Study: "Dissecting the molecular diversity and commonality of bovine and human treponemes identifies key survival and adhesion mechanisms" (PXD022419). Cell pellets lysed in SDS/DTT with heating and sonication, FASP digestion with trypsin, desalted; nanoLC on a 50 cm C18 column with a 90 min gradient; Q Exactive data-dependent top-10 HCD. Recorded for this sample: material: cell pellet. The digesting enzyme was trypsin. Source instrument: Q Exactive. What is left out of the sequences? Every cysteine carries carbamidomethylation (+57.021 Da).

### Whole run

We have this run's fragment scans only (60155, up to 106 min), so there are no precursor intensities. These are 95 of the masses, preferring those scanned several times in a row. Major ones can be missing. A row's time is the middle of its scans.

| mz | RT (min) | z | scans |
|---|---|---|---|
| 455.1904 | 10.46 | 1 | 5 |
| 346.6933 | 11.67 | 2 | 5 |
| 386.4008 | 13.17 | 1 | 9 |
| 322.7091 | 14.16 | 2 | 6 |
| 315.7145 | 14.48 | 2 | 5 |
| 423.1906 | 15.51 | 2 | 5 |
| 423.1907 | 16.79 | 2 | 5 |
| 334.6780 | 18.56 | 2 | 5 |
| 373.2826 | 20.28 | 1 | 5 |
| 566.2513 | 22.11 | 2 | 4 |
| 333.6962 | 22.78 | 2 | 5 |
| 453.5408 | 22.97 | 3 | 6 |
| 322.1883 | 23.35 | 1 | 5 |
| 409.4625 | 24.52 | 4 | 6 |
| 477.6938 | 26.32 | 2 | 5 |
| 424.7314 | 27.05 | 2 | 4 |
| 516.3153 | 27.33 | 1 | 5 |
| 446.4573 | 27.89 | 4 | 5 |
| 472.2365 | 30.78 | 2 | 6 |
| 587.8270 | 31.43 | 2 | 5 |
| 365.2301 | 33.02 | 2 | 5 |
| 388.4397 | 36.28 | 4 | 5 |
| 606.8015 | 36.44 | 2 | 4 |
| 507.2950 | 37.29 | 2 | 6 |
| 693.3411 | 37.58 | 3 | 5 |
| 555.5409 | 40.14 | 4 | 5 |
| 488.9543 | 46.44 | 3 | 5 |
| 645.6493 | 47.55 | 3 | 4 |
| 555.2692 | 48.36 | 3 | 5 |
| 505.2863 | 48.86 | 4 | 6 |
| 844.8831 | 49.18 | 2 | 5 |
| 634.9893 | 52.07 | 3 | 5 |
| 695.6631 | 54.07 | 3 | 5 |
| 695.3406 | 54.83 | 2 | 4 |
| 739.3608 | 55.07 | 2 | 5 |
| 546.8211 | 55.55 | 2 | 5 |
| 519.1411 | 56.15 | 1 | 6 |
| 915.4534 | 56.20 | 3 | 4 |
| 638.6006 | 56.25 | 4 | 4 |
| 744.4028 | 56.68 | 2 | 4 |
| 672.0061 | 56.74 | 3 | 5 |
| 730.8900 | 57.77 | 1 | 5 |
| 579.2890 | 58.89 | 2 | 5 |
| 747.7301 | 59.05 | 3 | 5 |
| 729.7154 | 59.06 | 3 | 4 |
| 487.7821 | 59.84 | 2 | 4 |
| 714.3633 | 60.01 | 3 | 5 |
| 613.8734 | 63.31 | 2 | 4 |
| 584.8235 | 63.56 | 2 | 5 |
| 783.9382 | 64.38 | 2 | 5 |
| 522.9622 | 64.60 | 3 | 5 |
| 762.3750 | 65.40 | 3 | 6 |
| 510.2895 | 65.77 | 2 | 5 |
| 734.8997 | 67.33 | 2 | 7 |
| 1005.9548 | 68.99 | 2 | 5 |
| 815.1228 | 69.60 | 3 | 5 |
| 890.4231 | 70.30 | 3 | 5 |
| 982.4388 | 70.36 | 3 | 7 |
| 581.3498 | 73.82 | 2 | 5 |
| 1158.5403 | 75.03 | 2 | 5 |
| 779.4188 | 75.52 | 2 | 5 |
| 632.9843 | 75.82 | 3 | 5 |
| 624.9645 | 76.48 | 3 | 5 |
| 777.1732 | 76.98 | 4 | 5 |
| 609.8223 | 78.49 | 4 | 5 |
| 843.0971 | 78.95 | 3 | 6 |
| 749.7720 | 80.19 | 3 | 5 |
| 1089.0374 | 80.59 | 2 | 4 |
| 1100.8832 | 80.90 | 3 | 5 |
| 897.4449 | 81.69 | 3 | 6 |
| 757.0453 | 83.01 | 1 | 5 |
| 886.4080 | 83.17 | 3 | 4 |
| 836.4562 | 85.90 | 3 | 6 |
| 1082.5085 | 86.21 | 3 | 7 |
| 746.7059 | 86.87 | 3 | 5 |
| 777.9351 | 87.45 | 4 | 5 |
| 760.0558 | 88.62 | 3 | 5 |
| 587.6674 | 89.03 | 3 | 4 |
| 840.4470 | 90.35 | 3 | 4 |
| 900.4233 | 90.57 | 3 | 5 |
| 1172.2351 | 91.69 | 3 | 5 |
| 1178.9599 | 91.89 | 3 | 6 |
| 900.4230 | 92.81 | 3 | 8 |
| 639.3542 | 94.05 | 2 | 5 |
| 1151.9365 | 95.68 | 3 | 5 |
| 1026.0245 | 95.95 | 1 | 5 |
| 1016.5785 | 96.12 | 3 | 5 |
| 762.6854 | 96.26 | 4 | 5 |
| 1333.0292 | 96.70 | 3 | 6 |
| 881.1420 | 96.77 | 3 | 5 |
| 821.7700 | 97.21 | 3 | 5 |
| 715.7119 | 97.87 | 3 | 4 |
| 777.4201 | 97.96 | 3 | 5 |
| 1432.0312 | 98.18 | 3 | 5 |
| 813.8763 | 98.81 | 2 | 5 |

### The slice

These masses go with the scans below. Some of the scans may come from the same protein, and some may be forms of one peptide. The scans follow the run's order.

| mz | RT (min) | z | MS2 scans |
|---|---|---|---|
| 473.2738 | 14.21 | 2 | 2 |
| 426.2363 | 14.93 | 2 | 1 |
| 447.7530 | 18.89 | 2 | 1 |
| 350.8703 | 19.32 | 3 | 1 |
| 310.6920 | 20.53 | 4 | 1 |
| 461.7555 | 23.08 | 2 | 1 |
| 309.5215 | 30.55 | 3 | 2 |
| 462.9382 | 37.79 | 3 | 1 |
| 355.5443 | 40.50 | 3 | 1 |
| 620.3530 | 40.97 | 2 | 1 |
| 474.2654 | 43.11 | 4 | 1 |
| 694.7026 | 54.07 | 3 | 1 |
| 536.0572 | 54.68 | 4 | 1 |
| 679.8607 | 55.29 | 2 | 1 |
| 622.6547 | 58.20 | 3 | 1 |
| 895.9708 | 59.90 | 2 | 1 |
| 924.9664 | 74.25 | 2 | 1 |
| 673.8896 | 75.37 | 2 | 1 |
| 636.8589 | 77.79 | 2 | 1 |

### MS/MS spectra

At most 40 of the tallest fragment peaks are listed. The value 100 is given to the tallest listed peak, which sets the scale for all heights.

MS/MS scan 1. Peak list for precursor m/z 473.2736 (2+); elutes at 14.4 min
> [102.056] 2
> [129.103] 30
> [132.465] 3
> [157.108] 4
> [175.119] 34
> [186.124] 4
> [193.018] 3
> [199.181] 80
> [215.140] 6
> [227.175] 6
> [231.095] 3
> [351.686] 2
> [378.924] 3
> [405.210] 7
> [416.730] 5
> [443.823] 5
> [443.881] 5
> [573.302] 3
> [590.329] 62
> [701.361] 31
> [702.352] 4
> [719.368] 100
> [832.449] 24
Best hit: IIEGKTER
Reliability: 99%
Source protein: Large ribosomal subunit protein bL19 (rplS, A0A0B7H1B0, Treponema phagedenis)
Annotated peaks:
* 175.119 = y1
* 405.210 = y3
* 590.329 = y5
* 719.368 = y6
* 832.449 = y7
* 416.730 = y7^2
* 227.175 = b2
* 157.108 = y1-18
* 573.302 = y5-17
* 701.361 = y6-18
* 199.181 = a2
* 186.124 = int(GK)
* 102.056 = imm. E

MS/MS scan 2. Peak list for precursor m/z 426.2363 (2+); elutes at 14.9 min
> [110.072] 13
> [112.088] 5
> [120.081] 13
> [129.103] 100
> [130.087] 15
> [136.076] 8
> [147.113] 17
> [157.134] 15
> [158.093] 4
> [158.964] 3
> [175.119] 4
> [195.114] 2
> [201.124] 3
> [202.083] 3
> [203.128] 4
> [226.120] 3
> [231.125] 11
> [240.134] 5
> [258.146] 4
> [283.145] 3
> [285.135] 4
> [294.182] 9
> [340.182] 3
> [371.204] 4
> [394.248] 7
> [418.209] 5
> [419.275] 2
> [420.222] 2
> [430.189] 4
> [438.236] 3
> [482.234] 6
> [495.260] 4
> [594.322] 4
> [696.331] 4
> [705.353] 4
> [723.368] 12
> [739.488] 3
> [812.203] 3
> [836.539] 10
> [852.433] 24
Best hit: KEVSNFK
Reliability: 99%
Source protein: Large ribosomal subunit protein bL19 (rplS, A0A0B7H1B0, Treponema phagedenis)
Annotated peaks:
* 147.113 = y1
* 294.182 = y2
* 495.260 = y4
* 594.322 = y5
* 723.368 = y6
* 258.146 = b2
* 705.353 = b6
* 129.103 = y1-18
* 130.087 = y1-17
* 240.134 = b2-18
* 120.081 = imm. F

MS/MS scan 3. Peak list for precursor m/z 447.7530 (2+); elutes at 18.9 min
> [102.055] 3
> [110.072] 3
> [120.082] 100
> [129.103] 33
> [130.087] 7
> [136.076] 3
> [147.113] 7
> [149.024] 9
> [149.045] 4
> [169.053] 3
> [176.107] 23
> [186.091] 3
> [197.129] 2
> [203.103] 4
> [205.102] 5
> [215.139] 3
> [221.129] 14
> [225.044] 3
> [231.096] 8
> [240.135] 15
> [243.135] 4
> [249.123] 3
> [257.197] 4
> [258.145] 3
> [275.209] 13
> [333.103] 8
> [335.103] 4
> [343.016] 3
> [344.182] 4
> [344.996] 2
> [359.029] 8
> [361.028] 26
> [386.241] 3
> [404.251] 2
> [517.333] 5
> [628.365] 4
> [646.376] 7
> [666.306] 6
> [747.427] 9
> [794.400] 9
Best hit: FTELEKK
Reliability: 98%
Source protein: Ankyrin repeat domain-containing protein (FUT82_07645, A0AAE6IT85, Treponema phagedenis)
Annotated peaks:
* 147.113 = y1
* 275.209 = y2
* 404.251 = y3
* 517.333 = y4
* 646.376 = y5
* 747.427 = y6
* 249.123 = b2
* 129.103 = y1-18
* 130.087 = y1-17
* 257.197 = y2-18
* 386.241 = y3-18
* 628.365 = y5-18
* 221.129 = a2
* 203.103 = int(TE-28)
* 215.139 = int(EL-28)
* 231.096 = int(TE)
* 240.135 = int(EK-18)
* 243.135 = int(EL)
* 258.145 = int(EK)
* 344.182 = int(TEL)
* 102.055 = imm. E
* 120.082 = imm. F

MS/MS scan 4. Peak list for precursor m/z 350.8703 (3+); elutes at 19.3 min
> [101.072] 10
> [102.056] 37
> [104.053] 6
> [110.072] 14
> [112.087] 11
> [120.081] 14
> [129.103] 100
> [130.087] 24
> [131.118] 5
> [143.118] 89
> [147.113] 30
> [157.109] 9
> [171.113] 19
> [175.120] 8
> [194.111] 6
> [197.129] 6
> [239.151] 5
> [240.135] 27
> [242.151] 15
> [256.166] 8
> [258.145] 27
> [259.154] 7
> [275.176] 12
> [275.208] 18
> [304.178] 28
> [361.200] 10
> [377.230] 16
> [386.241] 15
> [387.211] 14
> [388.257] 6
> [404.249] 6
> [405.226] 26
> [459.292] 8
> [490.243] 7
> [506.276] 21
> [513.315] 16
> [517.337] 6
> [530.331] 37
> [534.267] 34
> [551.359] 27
Compared with scan 3, this peptide measures about 156.10 Da heavier. Shared peaks include scan 3's y1, y2, y3 and y4. Moved by the same mass: that scan's b2 to 405.226 (b3 here).
Best hit: RFTELEKK
Reliability: 99%
Source protein: Ankyrin repeat domain-containing protein (FUT82_07645, A0AAE6IT85, Treponema phagedenis)
Annotated peaks:
* 147.113 = y1
* 275.208 = y2
* 404.249 = y3
* 517.337 = y4
* 304.178 = b2
* 405.226 = b3
* 534.267 = b4
* 129.103 = y1-18
* 130.087 = y1-17
* 386.241 = y3-18
* 387.211 = b3-18
* 194.111 = b3-18^2
* 377.230 = a3
* 506.276 = a4
* 102.056 = imm. E
* 112.087 = imm. R-17
* 120.081 = imm. F

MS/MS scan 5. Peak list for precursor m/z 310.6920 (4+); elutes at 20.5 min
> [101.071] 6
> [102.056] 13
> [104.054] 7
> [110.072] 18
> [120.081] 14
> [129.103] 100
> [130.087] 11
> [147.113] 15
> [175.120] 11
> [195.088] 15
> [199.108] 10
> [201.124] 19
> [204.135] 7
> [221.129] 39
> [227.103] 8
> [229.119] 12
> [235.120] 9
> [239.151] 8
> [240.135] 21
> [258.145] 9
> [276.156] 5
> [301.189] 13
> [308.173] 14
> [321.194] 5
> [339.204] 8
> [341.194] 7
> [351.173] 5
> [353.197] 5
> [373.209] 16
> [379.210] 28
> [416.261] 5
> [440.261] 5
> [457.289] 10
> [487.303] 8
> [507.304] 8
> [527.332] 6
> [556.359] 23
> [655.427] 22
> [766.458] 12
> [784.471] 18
Best hit: VEKVEVVRPGK
Reliability: 99%
Source protein: Large ribosomal subunit protein bL19 (rplS, A0A0B7H1B0, Treponema phagedenis)
Annotated peaks:
* 147.113 = y1
* 204.135 = y2
* 301.189 = y3
* 457.289 = y4
* 556.359 = y5
* 655.427 = y6
* 784.471 = y7
* 229.119 = b2
* 129.103 = y1-18
* 130.087 = y1-17
* 440.261 = y4-17
* 766.458 = y7-18
* 339.204 = b3-18
* 201.124 = a2
* 102.056 = imm. E

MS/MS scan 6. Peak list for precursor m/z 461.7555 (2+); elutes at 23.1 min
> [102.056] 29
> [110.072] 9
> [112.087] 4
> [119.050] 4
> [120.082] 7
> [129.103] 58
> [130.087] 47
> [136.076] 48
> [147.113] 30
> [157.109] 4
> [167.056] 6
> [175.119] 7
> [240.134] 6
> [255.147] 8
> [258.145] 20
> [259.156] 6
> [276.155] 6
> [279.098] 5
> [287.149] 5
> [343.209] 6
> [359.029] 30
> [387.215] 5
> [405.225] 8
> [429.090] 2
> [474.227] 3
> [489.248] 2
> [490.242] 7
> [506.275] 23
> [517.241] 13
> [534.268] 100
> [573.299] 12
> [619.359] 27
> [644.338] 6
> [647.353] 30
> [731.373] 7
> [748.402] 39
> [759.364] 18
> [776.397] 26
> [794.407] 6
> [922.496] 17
Compared with scan 4, the neutral mass is about 128.09 Da lighter. The peaks in common include that scan's b3, b4 and y1. Shifted by that mass: that scan's y3 to 276.155 (y2 here).
Best hit: RFTELEK
Reliability: 98%
Source protein: Ankyrin repeat domain-containing protein (FUT82_07645, A0AAE6IT85, Treponema phagedenis)
Annotated peaks:
* 147.113 = y1
* 276.155 = y2
* 405.225 = b3
* 534.268 = b4
* 647.353 = b5
* 776.397 = b6
* 129.103 = y1-18
* 130.087 = y1-17
* 258.145 = y2-18
* 287.149 = b2-17
* 387.215 = b3-18
* 517.241 = b4-17
* 759.364 = b6-17
* 506.275 = a4
* 619.359 = a5
* 748.402 = a6
* 922.496 = p
* 102.056 = imm. E
* 112.087 = imm. R-17
* 120.082 = imm. F

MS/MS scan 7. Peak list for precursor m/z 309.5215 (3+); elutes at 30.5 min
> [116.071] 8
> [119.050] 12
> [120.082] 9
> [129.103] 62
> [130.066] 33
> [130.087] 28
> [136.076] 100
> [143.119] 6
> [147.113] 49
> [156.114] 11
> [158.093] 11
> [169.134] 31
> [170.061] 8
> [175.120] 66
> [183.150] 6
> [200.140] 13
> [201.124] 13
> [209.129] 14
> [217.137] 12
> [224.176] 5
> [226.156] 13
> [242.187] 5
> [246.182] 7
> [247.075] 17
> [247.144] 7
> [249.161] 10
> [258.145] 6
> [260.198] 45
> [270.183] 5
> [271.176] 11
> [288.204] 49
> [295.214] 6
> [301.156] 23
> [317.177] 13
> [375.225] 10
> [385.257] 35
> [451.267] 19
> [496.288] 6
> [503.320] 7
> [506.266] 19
Best hit: AKLYYIR
Reliability: 70%
Lower-ranked matches: something else, 30%
Source protein: Large ribosomal subunit protein bL19 (rplS, A0A0B7H1B0, Treponema phagedenis), if the peptide is right
Annotated peaks:
* 175.120 = y1
* 288.204 = y2
* 451.267 = y3
* 200.140 = b2
* 158.093 = y1-17
* 271.176 = y2-17
* 295.214 = b3-18
* 136.076 = imm. Y

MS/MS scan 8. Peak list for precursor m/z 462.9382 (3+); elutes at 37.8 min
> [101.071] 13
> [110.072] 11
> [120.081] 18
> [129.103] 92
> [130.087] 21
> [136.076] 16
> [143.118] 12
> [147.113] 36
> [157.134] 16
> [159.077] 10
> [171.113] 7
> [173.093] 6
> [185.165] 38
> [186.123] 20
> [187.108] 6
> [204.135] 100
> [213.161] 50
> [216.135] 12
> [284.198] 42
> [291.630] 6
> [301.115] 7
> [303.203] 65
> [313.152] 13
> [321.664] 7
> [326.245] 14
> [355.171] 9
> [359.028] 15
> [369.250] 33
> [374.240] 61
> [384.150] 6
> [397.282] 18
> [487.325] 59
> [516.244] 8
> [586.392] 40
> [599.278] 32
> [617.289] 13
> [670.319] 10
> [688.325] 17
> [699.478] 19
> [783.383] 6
Best hit: SKDGQTALVLAVGK
Reliability: 99%
Source protein: Ankyrin repeat domain-containing protein (FUT82_07645, A0AAE6IT85, Treponema phagedenis)
Annotated peaks:
* 147.113 = y1
* 204.135 = y2
* 303.203 = y3
* 374.240 = y4
* 487.325 = y5
* 586.392 = y6
* 699.478 = y7
* 216.135 = b2
* 516.244 = b5
* 617.289 = b6
* 688.325 = b7
* 129.103 = y1-18
* 130.087 = y1-17
* 186.123 = y2-18
* 187.108 = y2-17
* 313.152 = b3-18
* 599.278 = b6-18
* 670.319 = b7-18
* 143.118 = int(AV-28)
* 171.113 = int(AV)
* 173.093 = int(TA)
* 185.165 = int(LV-28)
* 213.161 = int(LV)
* 284.198 = int(ALV)
* 301.115 = int(DGQ)
* 326.245 = int(LVL)
* 397.282 = int(ALVL)
* 101.071 = imm. Q

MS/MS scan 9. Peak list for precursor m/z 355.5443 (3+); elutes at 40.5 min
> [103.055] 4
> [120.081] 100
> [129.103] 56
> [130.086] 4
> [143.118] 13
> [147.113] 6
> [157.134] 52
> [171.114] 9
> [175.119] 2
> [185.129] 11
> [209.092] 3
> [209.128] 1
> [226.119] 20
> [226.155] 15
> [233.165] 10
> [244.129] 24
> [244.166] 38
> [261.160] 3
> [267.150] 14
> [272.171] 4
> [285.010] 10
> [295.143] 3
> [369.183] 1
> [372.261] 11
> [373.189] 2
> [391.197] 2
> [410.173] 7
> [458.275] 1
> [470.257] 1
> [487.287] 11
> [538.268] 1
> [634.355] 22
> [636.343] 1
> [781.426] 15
Best hit: VAIFFDKPK
Reliability: 99%
Source protein: Ankyrin repeat domain-containing protein (FUT82_07645, A0AAE6IT85, Treponema phagedenis)
Annotated peaks:
* 147.113 = y1
* 244.166 = y2
* 372.261 = y3
* 487.287 = y4
* 634.355 = y5
* 781.426 = y6
* 171.114 = b2
* 129.103 = y1-18
* 130.086 = y1-17
* 226.155 = y2-18
* 470.257 = y4-17
* 143.118 = a2
* 157.134 = int(AI-28)
* 185.129 = int(AI)
* 233.165 = int(IF-28)
* 244.129 = int(DK)
* 261.160 = int(IF)
* 267.150 = int(FF-28)
* 295.143 = int(FF)
* 391.197 = int(FDK)
* 410.173 = int(FFD)
* 538.268 = int(FFDK)
* 120.081 = imm. F

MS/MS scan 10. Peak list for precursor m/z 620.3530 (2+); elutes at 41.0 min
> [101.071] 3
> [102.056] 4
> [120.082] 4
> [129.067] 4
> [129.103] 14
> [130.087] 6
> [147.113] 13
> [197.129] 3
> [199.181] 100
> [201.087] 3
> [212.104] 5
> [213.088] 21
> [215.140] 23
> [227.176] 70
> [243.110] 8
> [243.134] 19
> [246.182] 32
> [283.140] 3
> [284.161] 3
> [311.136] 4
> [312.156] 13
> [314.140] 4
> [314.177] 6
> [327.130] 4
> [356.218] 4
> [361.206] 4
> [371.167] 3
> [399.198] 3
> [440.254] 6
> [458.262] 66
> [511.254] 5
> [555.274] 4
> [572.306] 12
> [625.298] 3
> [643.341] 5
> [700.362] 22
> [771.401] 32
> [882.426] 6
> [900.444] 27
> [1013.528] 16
Best hit: ILLEAGANPDVK
Reliability: 99%
Source protein: Ankyrin repeat domain-containing protein (FUT82_07645, A0AAE6IT85, Treponema phagedenis)
Annotated peaks:
* 147.113 = y1
* 246.182 = y2
* 361.206 = y3
* 458.262 = y4
* 572.306 = y5
* 643.341 = y6
* 700.362 = y7
* 771.401 = y8
* 900.444 = y9
* 1013.528 = y10
* 227.176 = b2
* 129.103 = y1-18
* 130.087 = y1-17
* 440.254 = y4-18
* 555.274 = y5-17
* 882.426 = y9-18
* 199.181 = a2
* 101.071 = int(AG-28)
* 129.067 = int(AG)
* 201.087 = int(EA)
* 212.104 = int(NP)
* 213.088 = int(PD)
* 215.140 = int(LE-28)
* 243.110 = int(GAN)
* 243.134 = int(LE)
* 283.140 = int(ANP)
* 312.156 = int(PDV)
* 327.130 = int(NPD)
* 356.218 = int(LLE)
* 102.056 = imm. E

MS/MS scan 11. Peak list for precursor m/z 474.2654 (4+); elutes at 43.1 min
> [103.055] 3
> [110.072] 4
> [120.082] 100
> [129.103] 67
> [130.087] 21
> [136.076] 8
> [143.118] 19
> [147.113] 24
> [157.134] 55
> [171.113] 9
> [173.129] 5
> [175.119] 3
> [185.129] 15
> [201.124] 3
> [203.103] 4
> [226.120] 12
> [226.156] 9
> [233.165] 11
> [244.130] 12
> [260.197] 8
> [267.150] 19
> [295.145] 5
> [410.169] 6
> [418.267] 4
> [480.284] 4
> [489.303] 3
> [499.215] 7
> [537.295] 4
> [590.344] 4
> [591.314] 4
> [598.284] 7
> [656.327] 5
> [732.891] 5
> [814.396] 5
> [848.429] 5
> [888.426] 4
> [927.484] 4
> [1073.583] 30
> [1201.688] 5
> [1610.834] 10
Compared with scan 9, the neutral mass is about 829.42 Da heavier. Recurring here: scan 9's b2 and y1. Moved by the same mass: that scan's y2 to 1073.583 (y10 here), y3 to 1201.688 (y11 here), y6 to 1610.834 (y14 here).
Best hit: VAIFFDKPKEETASAIK
Reliability: 99%
Source protein: Ankyrin repeat domain-containing protein (FUT82_07645, A0AAE6IT85, Treponema phagedenis)
Annotated peaks:
* 147.113 = y1
* 260.197 = y2
* 418.267 = y4
* 489.303 = y5
* 848.429 = y8
* 1073.583 = y10
* 537.295 = y10^2
* 1201.688 = y11
* 1610.834 = y14
* 171.113 = b2
* 129.103 = y1-18
* 130.087 = y1-17
* 201.124 = y4-17^2
* 143.118 = a2
* 157.134 = int(AI-28)
* 185.129 = int(AI)
* 226.156 = int(KP)
* 244.130 = int(DK)
* 267.150 = int(FF-28)
* 295.145 = int(FF)
* 410.169 = int(FFD)
* 656.327 = int(PKEETA)
* 120.082 = imm. F

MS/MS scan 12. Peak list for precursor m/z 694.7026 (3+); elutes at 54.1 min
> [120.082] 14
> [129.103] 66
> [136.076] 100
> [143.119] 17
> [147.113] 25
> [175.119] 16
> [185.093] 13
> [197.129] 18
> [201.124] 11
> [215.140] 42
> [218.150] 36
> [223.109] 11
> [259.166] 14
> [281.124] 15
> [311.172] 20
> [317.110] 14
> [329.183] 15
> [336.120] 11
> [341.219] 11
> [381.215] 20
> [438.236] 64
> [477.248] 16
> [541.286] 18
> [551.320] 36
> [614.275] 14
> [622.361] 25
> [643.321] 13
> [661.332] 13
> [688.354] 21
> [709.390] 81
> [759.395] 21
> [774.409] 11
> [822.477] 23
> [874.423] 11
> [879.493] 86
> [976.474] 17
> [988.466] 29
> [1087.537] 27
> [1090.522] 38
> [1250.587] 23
Best hit: YKANPSISDNLGLSALGYAK
Reliability: 99%
Source protein: Ankyrin repeat domain-containing protein (FUT82_07645, A0AAE6IT85, Treponema phagedenis)
Annotated peaks:
* 147.113 = y1
* 218.150 = y2
* 381.215 = y3
* 438.236 = y4
* 551.320 = y5
* 622.361 = y6
* 709.390 = y7
* 822.477 = y8
* 879.493 = y9
* 477.248 = b4
* 661.332 = b6
* 976.474 = b9
* 1090.522 = b10
* 129.103 = y1-18
* 201.124 = y2-17
* 643.321 = b6-18
* 185.093 = int(PS)
* 317.110 = int(SDN)
* 329.183 = int(GLSA)
* 136.076 = imm. Y
Likely co-fragmented peptide: ELASYGDVYVNDAFGTAHR, 3+, precursor 695.66. Ions: y1 175.119, y5 541.286, y6 688.354, y7 759.395, y8 874.423, y9 988.466, y10 1087.537, y11 1250.587

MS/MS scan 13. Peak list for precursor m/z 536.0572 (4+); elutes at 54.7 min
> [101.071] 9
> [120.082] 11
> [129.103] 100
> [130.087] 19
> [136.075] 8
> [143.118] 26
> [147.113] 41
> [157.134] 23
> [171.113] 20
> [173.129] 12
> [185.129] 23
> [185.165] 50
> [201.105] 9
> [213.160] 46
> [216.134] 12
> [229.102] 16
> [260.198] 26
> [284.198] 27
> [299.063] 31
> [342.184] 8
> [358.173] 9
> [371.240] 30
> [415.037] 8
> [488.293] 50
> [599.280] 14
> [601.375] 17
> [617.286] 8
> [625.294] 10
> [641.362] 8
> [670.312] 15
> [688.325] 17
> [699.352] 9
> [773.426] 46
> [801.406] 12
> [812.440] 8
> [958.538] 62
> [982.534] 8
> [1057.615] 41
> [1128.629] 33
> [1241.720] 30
Relative to scan 8, the neutral mass is about 754.41 Da heavier. The peaks in common include that scan's b2, b6, b7 and y1. Moved by the same mass: scan 8's y2 to 958.538 (y9 here), y3 to 1057.615 (y10 here), y4 to 1128.629 (y11 here), y5 to 1241.720 (y12 here).
Best hit: SKDGQTALVLAVGKGDLPMIK
Reliability: 99%
Source protein: Ankyrin repeat domain-containing protein (FUT82_07645, A0AAE6IT85, Treponema phagedenis)
Annotated peaks:
* 147.113 = y1
* 260.198 = y2
* 488.293 = y4
* 601.375 = y5
* 773.426 = y7
* 958.538 = y9
* 1057.615 = y10
* 1128.629 = y11
* 1241.720 = y12
* 216.134 = b2
* 617.286 = b6
* 688.325 = b7
* 801.406 = b8
* 129.103 = y1-18
* 130.087 = y1-17
* 599.280 = b6-18
* 670.312 = b7-18
* 143.118 = int(AV-28)
* 157.134 = int(AL-28)
* 171.113 = int(AV)
* 185.129 = int(AL)
* 185.165 = int(LV-28)
* 201.105 = int(PM-28)
* 213.160 = int(LV)
* 229.102 = int(PM)
* 284.198 = int(ALV)
* 342.184 = int(LPM)
* 358.173 = int(GQTA)
* 101.071 = imm. Q

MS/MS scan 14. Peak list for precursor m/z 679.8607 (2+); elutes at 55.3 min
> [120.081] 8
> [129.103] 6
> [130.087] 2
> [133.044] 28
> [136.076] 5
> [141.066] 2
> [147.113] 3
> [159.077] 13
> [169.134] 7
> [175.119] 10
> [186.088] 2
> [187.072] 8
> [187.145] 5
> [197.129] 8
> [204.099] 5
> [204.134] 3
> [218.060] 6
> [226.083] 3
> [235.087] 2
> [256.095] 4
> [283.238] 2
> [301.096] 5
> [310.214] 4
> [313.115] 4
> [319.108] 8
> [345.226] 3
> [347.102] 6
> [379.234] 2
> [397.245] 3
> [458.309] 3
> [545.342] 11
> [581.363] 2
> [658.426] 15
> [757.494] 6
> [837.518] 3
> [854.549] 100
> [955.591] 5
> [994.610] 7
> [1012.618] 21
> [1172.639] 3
Best hit: DACGTPVLSLAVR
Reliability: 99%
Source protein: Ankyrin repeat domain-containing protein (FUT82_07645, A0AAE6IT85, Treponema phagedenis)
Annotated peaks:
* 175.119 = y1
* 345.226 = y3
* 458.309 = y4
* 545.342 = y5
* 658.426 = y6
* 757.494 = y7
* 854.549 = y8
* 955.591 = y9
* 1012.618 = y10
* 1172.639 = y11
* 187.072 = b2
* 347.102 = b3
* 837.518 = y8-17
* 994.610 = y10-18
* 159.077 = a2
* 319.108 = a3
* 169.134 = int(PV-28)
* 197.129 = int(PV)
* 218.060 = int(CG)
* 310.214 = int(PVL)
* 397.245 = int(PVLS)
* 581.363 = int(PVLSLA)
* 133.044 = imm. C(cam)

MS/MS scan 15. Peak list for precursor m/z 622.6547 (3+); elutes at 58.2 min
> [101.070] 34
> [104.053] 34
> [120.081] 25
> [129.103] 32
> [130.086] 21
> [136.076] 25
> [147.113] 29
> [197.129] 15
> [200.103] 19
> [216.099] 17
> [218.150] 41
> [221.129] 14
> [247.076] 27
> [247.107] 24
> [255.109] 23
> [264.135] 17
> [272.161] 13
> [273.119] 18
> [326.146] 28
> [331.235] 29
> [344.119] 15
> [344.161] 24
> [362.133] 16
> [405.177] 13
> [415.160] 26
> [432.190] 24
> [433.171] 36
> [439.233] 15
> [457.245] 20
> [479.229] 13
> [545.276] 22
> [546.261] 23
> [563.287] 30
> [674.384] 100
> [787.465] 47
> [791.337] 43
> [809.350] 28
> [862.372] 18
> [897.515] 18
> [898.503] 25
Best hit: QYSALMDAAQLGNTAIAK
Reliability: 90%
Source protein: Ankyrin repeat domain-containing protein (FUT82_07645, A0AAE6IT85, Treponema phagedenis)
Annotated peaks:
* 147.113 = y1
* 218.150 = y2
* 331.235 = y3
* 674.384 = y7
* 787.465 = y8
* 563.287 = b5
* 809.350 = b7
* 129.103 = y1-18
* 130.086 = y1-17
* 897.515 = y9-18
* 898.503 = y9-17
* 362.133 = b3-17
* 432.190 = b4-18
* 433.171 = b4-17
* 545.276 = b5-18
* 546.261 = b5-17
* 791.337 = b7-18
* 862.372 = b8-18
* 101.070 = a1
* 264.135 = a2
* 200.103 = int(AQ)
* 216.099 = int(NT)
* 247.076 = int(MD)
* 255.109 = int(GNT-18)
* 272.161 = int(SAL)
* 273.119 = int(GNT)
* 104.053 = imm. M
* 136.076 = imm. Y

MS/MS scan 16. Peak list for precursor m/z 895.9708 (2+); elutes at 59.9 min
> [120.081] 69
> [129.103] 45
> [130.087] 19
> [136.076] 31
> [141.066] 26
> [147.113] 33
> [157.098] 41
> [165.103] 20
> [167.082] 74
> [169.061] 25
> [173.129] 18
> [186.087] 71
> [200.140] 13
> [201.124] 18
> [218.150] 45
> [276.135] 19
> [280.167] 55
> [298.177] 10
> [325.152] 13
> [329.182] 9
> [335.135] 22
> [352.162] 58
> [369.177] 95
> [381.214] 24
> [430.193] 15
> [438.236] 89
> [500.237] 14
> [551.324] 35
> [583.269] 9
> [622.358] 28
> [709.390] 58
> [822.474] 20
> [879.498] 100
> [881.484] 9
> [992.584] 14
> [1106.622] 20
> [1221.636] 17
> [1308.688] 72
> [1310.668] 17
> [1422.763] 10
Compared with scan 12, this peptide measures about 291.16 Da lighter. Recurring here: that scan's y2, y3, y4, y5, y6, y7, y8 and y9. Moved by the same mass: scan 12's b4 to 186.087 (b2 here).
Best hit: ANPSISDNLGLSALGYAK
Reliability: 99%
Source protein: Ankyrin repeat domain-containing protein (FUT82_07645, A0AAE6IT85, Treponema phagedenis)
Annotated peaks:
* 147.113 = y1
* 218.150 = y2
* 381.214 = y3
* 438.236 = y4
* 551.324 = y5
* 622.358 = y6
* 709.390 = y7
* 822.474 = y8
* 879.498 = y9
* 992.584 = y10
* 1106.622 = y11
* 1308.688 = y13
* 186.087 = b2
* 129.103 = y1-18
* 130.087 = y1-17
* 200.140 = y2-18
* 201.124 = y2-17
* 169.061 = b2-17
* 352.162 = b4-18
* 280.167 = int(PSI-18)
* 298.177 = int(PSI)
* 329.182 = int(GLSA)
* 430.193 = int(ISDN)
* 500.237 = int(PSISD)
* 136.076 = imm. Y

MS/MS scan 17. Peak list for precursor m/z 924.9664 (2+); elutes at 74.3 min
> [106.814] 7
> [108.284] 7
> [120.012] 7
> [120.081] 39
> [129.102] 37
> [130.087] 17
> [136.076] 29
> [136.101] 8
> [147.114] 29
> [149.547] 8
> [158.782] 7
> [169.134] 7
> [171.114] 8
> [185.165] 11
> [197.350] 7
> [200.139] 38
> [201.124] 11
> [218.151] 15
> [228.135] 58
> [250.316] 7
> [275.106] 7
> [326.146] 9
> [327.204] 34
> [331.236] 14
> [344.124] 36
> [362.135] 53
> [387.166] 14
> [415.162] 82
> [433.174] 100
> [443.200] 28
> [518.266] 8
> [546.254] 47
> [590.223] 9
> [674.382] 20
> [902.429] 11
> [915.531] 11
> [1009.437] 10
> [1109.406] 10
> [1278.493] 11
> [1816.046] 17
Against scan 15, the neutral mass is about 17.02 Da lighter. Recurring here: scan 15's y1, y2, y3 and y7. Moved by the same mass: scan 15's b5 to 546.254.
Best hit: (-17.03)-QYSALMDAAQLGNTAIAK
Reliability: 99%
Source protein: Ankyrin repeat domain-containing protein (FUT82_07645, A0AAE6IT85, Treponema phagedenis)
Annotated peaks:
* 147.114 = y1
* 218.151 = y2
* 331.236 = y3
* 674.382 = y7
* 915.531 = y9
* 275.106 = b2
* 362.135 = b3
* 433.174 = b4
* 546.254 = b5
* 129.102 = y1-18
* 130.087 = y1-17
* 200.139 = y2-18
* 201.124 = y2-17
* 344.124 = b3-18
* 415.162 = b4-18
* 518.266 = a5
* 171.114 = int(LG)
* 136.076 = imm. Y

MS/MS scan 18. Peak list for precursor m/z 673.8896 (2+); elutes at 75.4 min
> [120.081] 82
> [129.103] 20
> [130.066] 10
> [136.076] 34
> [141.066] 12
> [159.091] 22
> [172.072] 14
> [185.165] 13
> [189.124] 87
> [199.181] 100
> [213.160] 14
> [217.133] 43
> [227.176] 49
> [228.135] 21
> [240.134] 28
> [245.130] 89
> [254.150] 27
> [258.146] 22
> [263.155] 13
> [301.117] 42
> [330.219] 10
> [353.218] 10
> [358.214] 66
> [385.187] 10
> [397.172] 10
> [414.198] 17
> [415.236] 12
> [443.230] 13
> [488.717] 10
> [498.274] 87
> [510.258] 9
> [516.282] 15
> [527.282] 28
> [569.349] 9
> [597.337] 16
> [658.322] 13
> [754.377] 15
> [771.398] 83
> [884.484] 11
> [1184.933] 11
Best hit: no peptide assigned

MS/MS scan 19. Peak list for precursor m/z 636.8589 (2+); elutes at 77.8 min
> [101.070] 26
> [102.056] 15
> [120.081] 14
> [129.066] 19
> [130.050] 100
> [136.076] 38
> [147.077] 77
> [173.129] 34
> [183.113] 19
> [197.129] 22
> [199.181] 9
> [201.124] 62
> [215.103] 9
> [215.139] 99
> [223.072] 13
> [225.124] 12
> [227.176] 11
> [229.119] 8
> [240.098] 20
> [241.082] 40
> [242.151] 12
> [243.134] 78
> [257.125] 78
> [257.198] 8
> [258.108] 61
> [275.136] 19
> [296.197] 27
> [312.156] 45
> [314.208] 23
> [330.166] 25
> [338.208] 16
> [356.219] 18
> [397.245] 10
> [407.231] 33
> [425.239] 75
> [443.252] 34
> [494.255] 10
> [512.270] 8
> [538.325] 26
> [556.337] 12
Best hit: EIISLLESIQQ
Reliability: 99%
Source protein: Ankyrin repeat domain-containing protein (FUT82_07645, A0AAE6IT85, Treponema phagedenis)
Annotated peaks:
* 147.077 = y1
* 275.136 = y2
* 243.134 = b2
* 356.219 = b3
* 443.252 = b4
* 556.337 = b5
* 129.066 = y1-18
* 130.050 = y1-17
* 257.125 = y2-18
* 258.108 = y2-17
* 225.124 = b2-18
* 338.208 = b3-18
* 425.239 = b4-18
* 538.325 = b5-18
* 102.056 = a1
* 215.139 = a2
* 173.129 = int(IS-28)
* 183.113 = int(IS-18)
* 199.181 = int(II-28)
* 201.124 = int(IS)
* 227.176 = int(II)
* 242.151 = int(IQ)
* 296.197 = int(IIS-18)
* 312.156 = int(LES-18)
* 314.208 = int(IIS)
* 330.166 = int(LES)
* 101.070 = imm. Q

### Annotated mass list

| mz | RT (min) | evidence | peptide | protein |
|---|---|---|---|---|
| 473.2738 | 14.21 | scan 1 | IIEGKTER | rplS |
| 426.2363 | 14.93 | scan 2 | KEVSNFK | rplS |
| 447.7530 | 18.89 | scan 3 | FTELEKK | Ankyrin repeat domain-containing protein (A0AAE6IT85) |
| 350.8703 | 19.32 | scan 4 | RFTELEKK | Ankyrin repeat domain-containing protein (A0AAE6IT85) |
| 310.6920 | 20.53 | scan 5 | VEKVEVVRPGK | rplS |
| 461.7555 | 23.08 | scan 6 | RFTELEK | Ankyrin repeat domain-containing protein (A0AAE6IT85) |
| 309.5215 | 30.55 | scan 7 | AKLYYIR (uncertain) | rplS, if the peptide is right |
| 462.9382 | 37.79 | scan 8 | SKDGQTALVLAVGK | Ankyrin repeat domain-containing protein (A0AAE6IT85) |
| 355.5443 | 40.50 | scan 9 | VAIFFDKPK | Ankyrin repeat domain-containing protein (A0AAE6IT85) |
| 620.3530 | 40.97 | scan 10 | ILLEAGANPDVK | Ankyrin repeat domain-containing protein (A0AAE6IT85) |
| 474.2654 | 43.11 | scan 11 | VAIFFDKPKEETASAIK | Ankyrin repeat domain-containing protein (A0AAE6IT85) |
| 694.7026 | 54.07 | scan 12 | YKANPSISDNLGLSALGYAK | Ankyrin repeat domain-containing protein (A0AAE6IT85) |
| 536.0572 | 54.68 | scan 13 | SKDGQTALVLAVGKGDLPMIK | Ankyrin repeat domain-containing protein (A0AAE6IT85) |
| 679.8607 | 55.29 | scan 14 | DACGTPVLSLAVR | Ankyrin repeat domain-containing protein (A0AAE6IT85) |
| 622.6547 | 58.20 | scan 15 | QYSALMDAAQLGNTAIAK | Ankyrin repeat domain-containing protein (A0AAE6IT85) |
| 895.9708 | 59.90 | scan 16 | ANPSISDNLGLSALGYAK | Ankyrin repeat domain-containing protein (A0AAE6IT85) |
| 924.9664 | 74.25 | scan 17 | (-17.03)-QYSALMDAAQLGNTAIAK | Ankyrin repeat domain-containing protein (A0AAE6IT85) |
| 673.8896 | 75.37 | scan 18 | unknown | - |
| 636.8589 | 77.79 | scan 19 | EIISLLESIQQ | Ankyrin repeat domain-containing protein (A0AAE6IT85) |

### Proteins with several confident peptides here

- Scans 1, 2 and 5: 3 peptides of Large ribosomal subunit protein bL19 (rplS, A0A0B7H1B0, Treponema phagedenis). These scans cover residues 15-21, 32-39 and 81-91 of its 118 residues. Scan 7 may belong here too.
- Scans 3, 4, 6, 8, 9, 10, 11, 12, 13, 14, 15, 16, 17 and 19: 13 peptides of Ankyrin repeat domain-containing protein (FUT82_07645, A0AAE6IT85, Treponema phagedenis). These scans cover residues 3-19, 121-128, 173-185, 210-260, 265-284 and 290-300 of its 300 residues.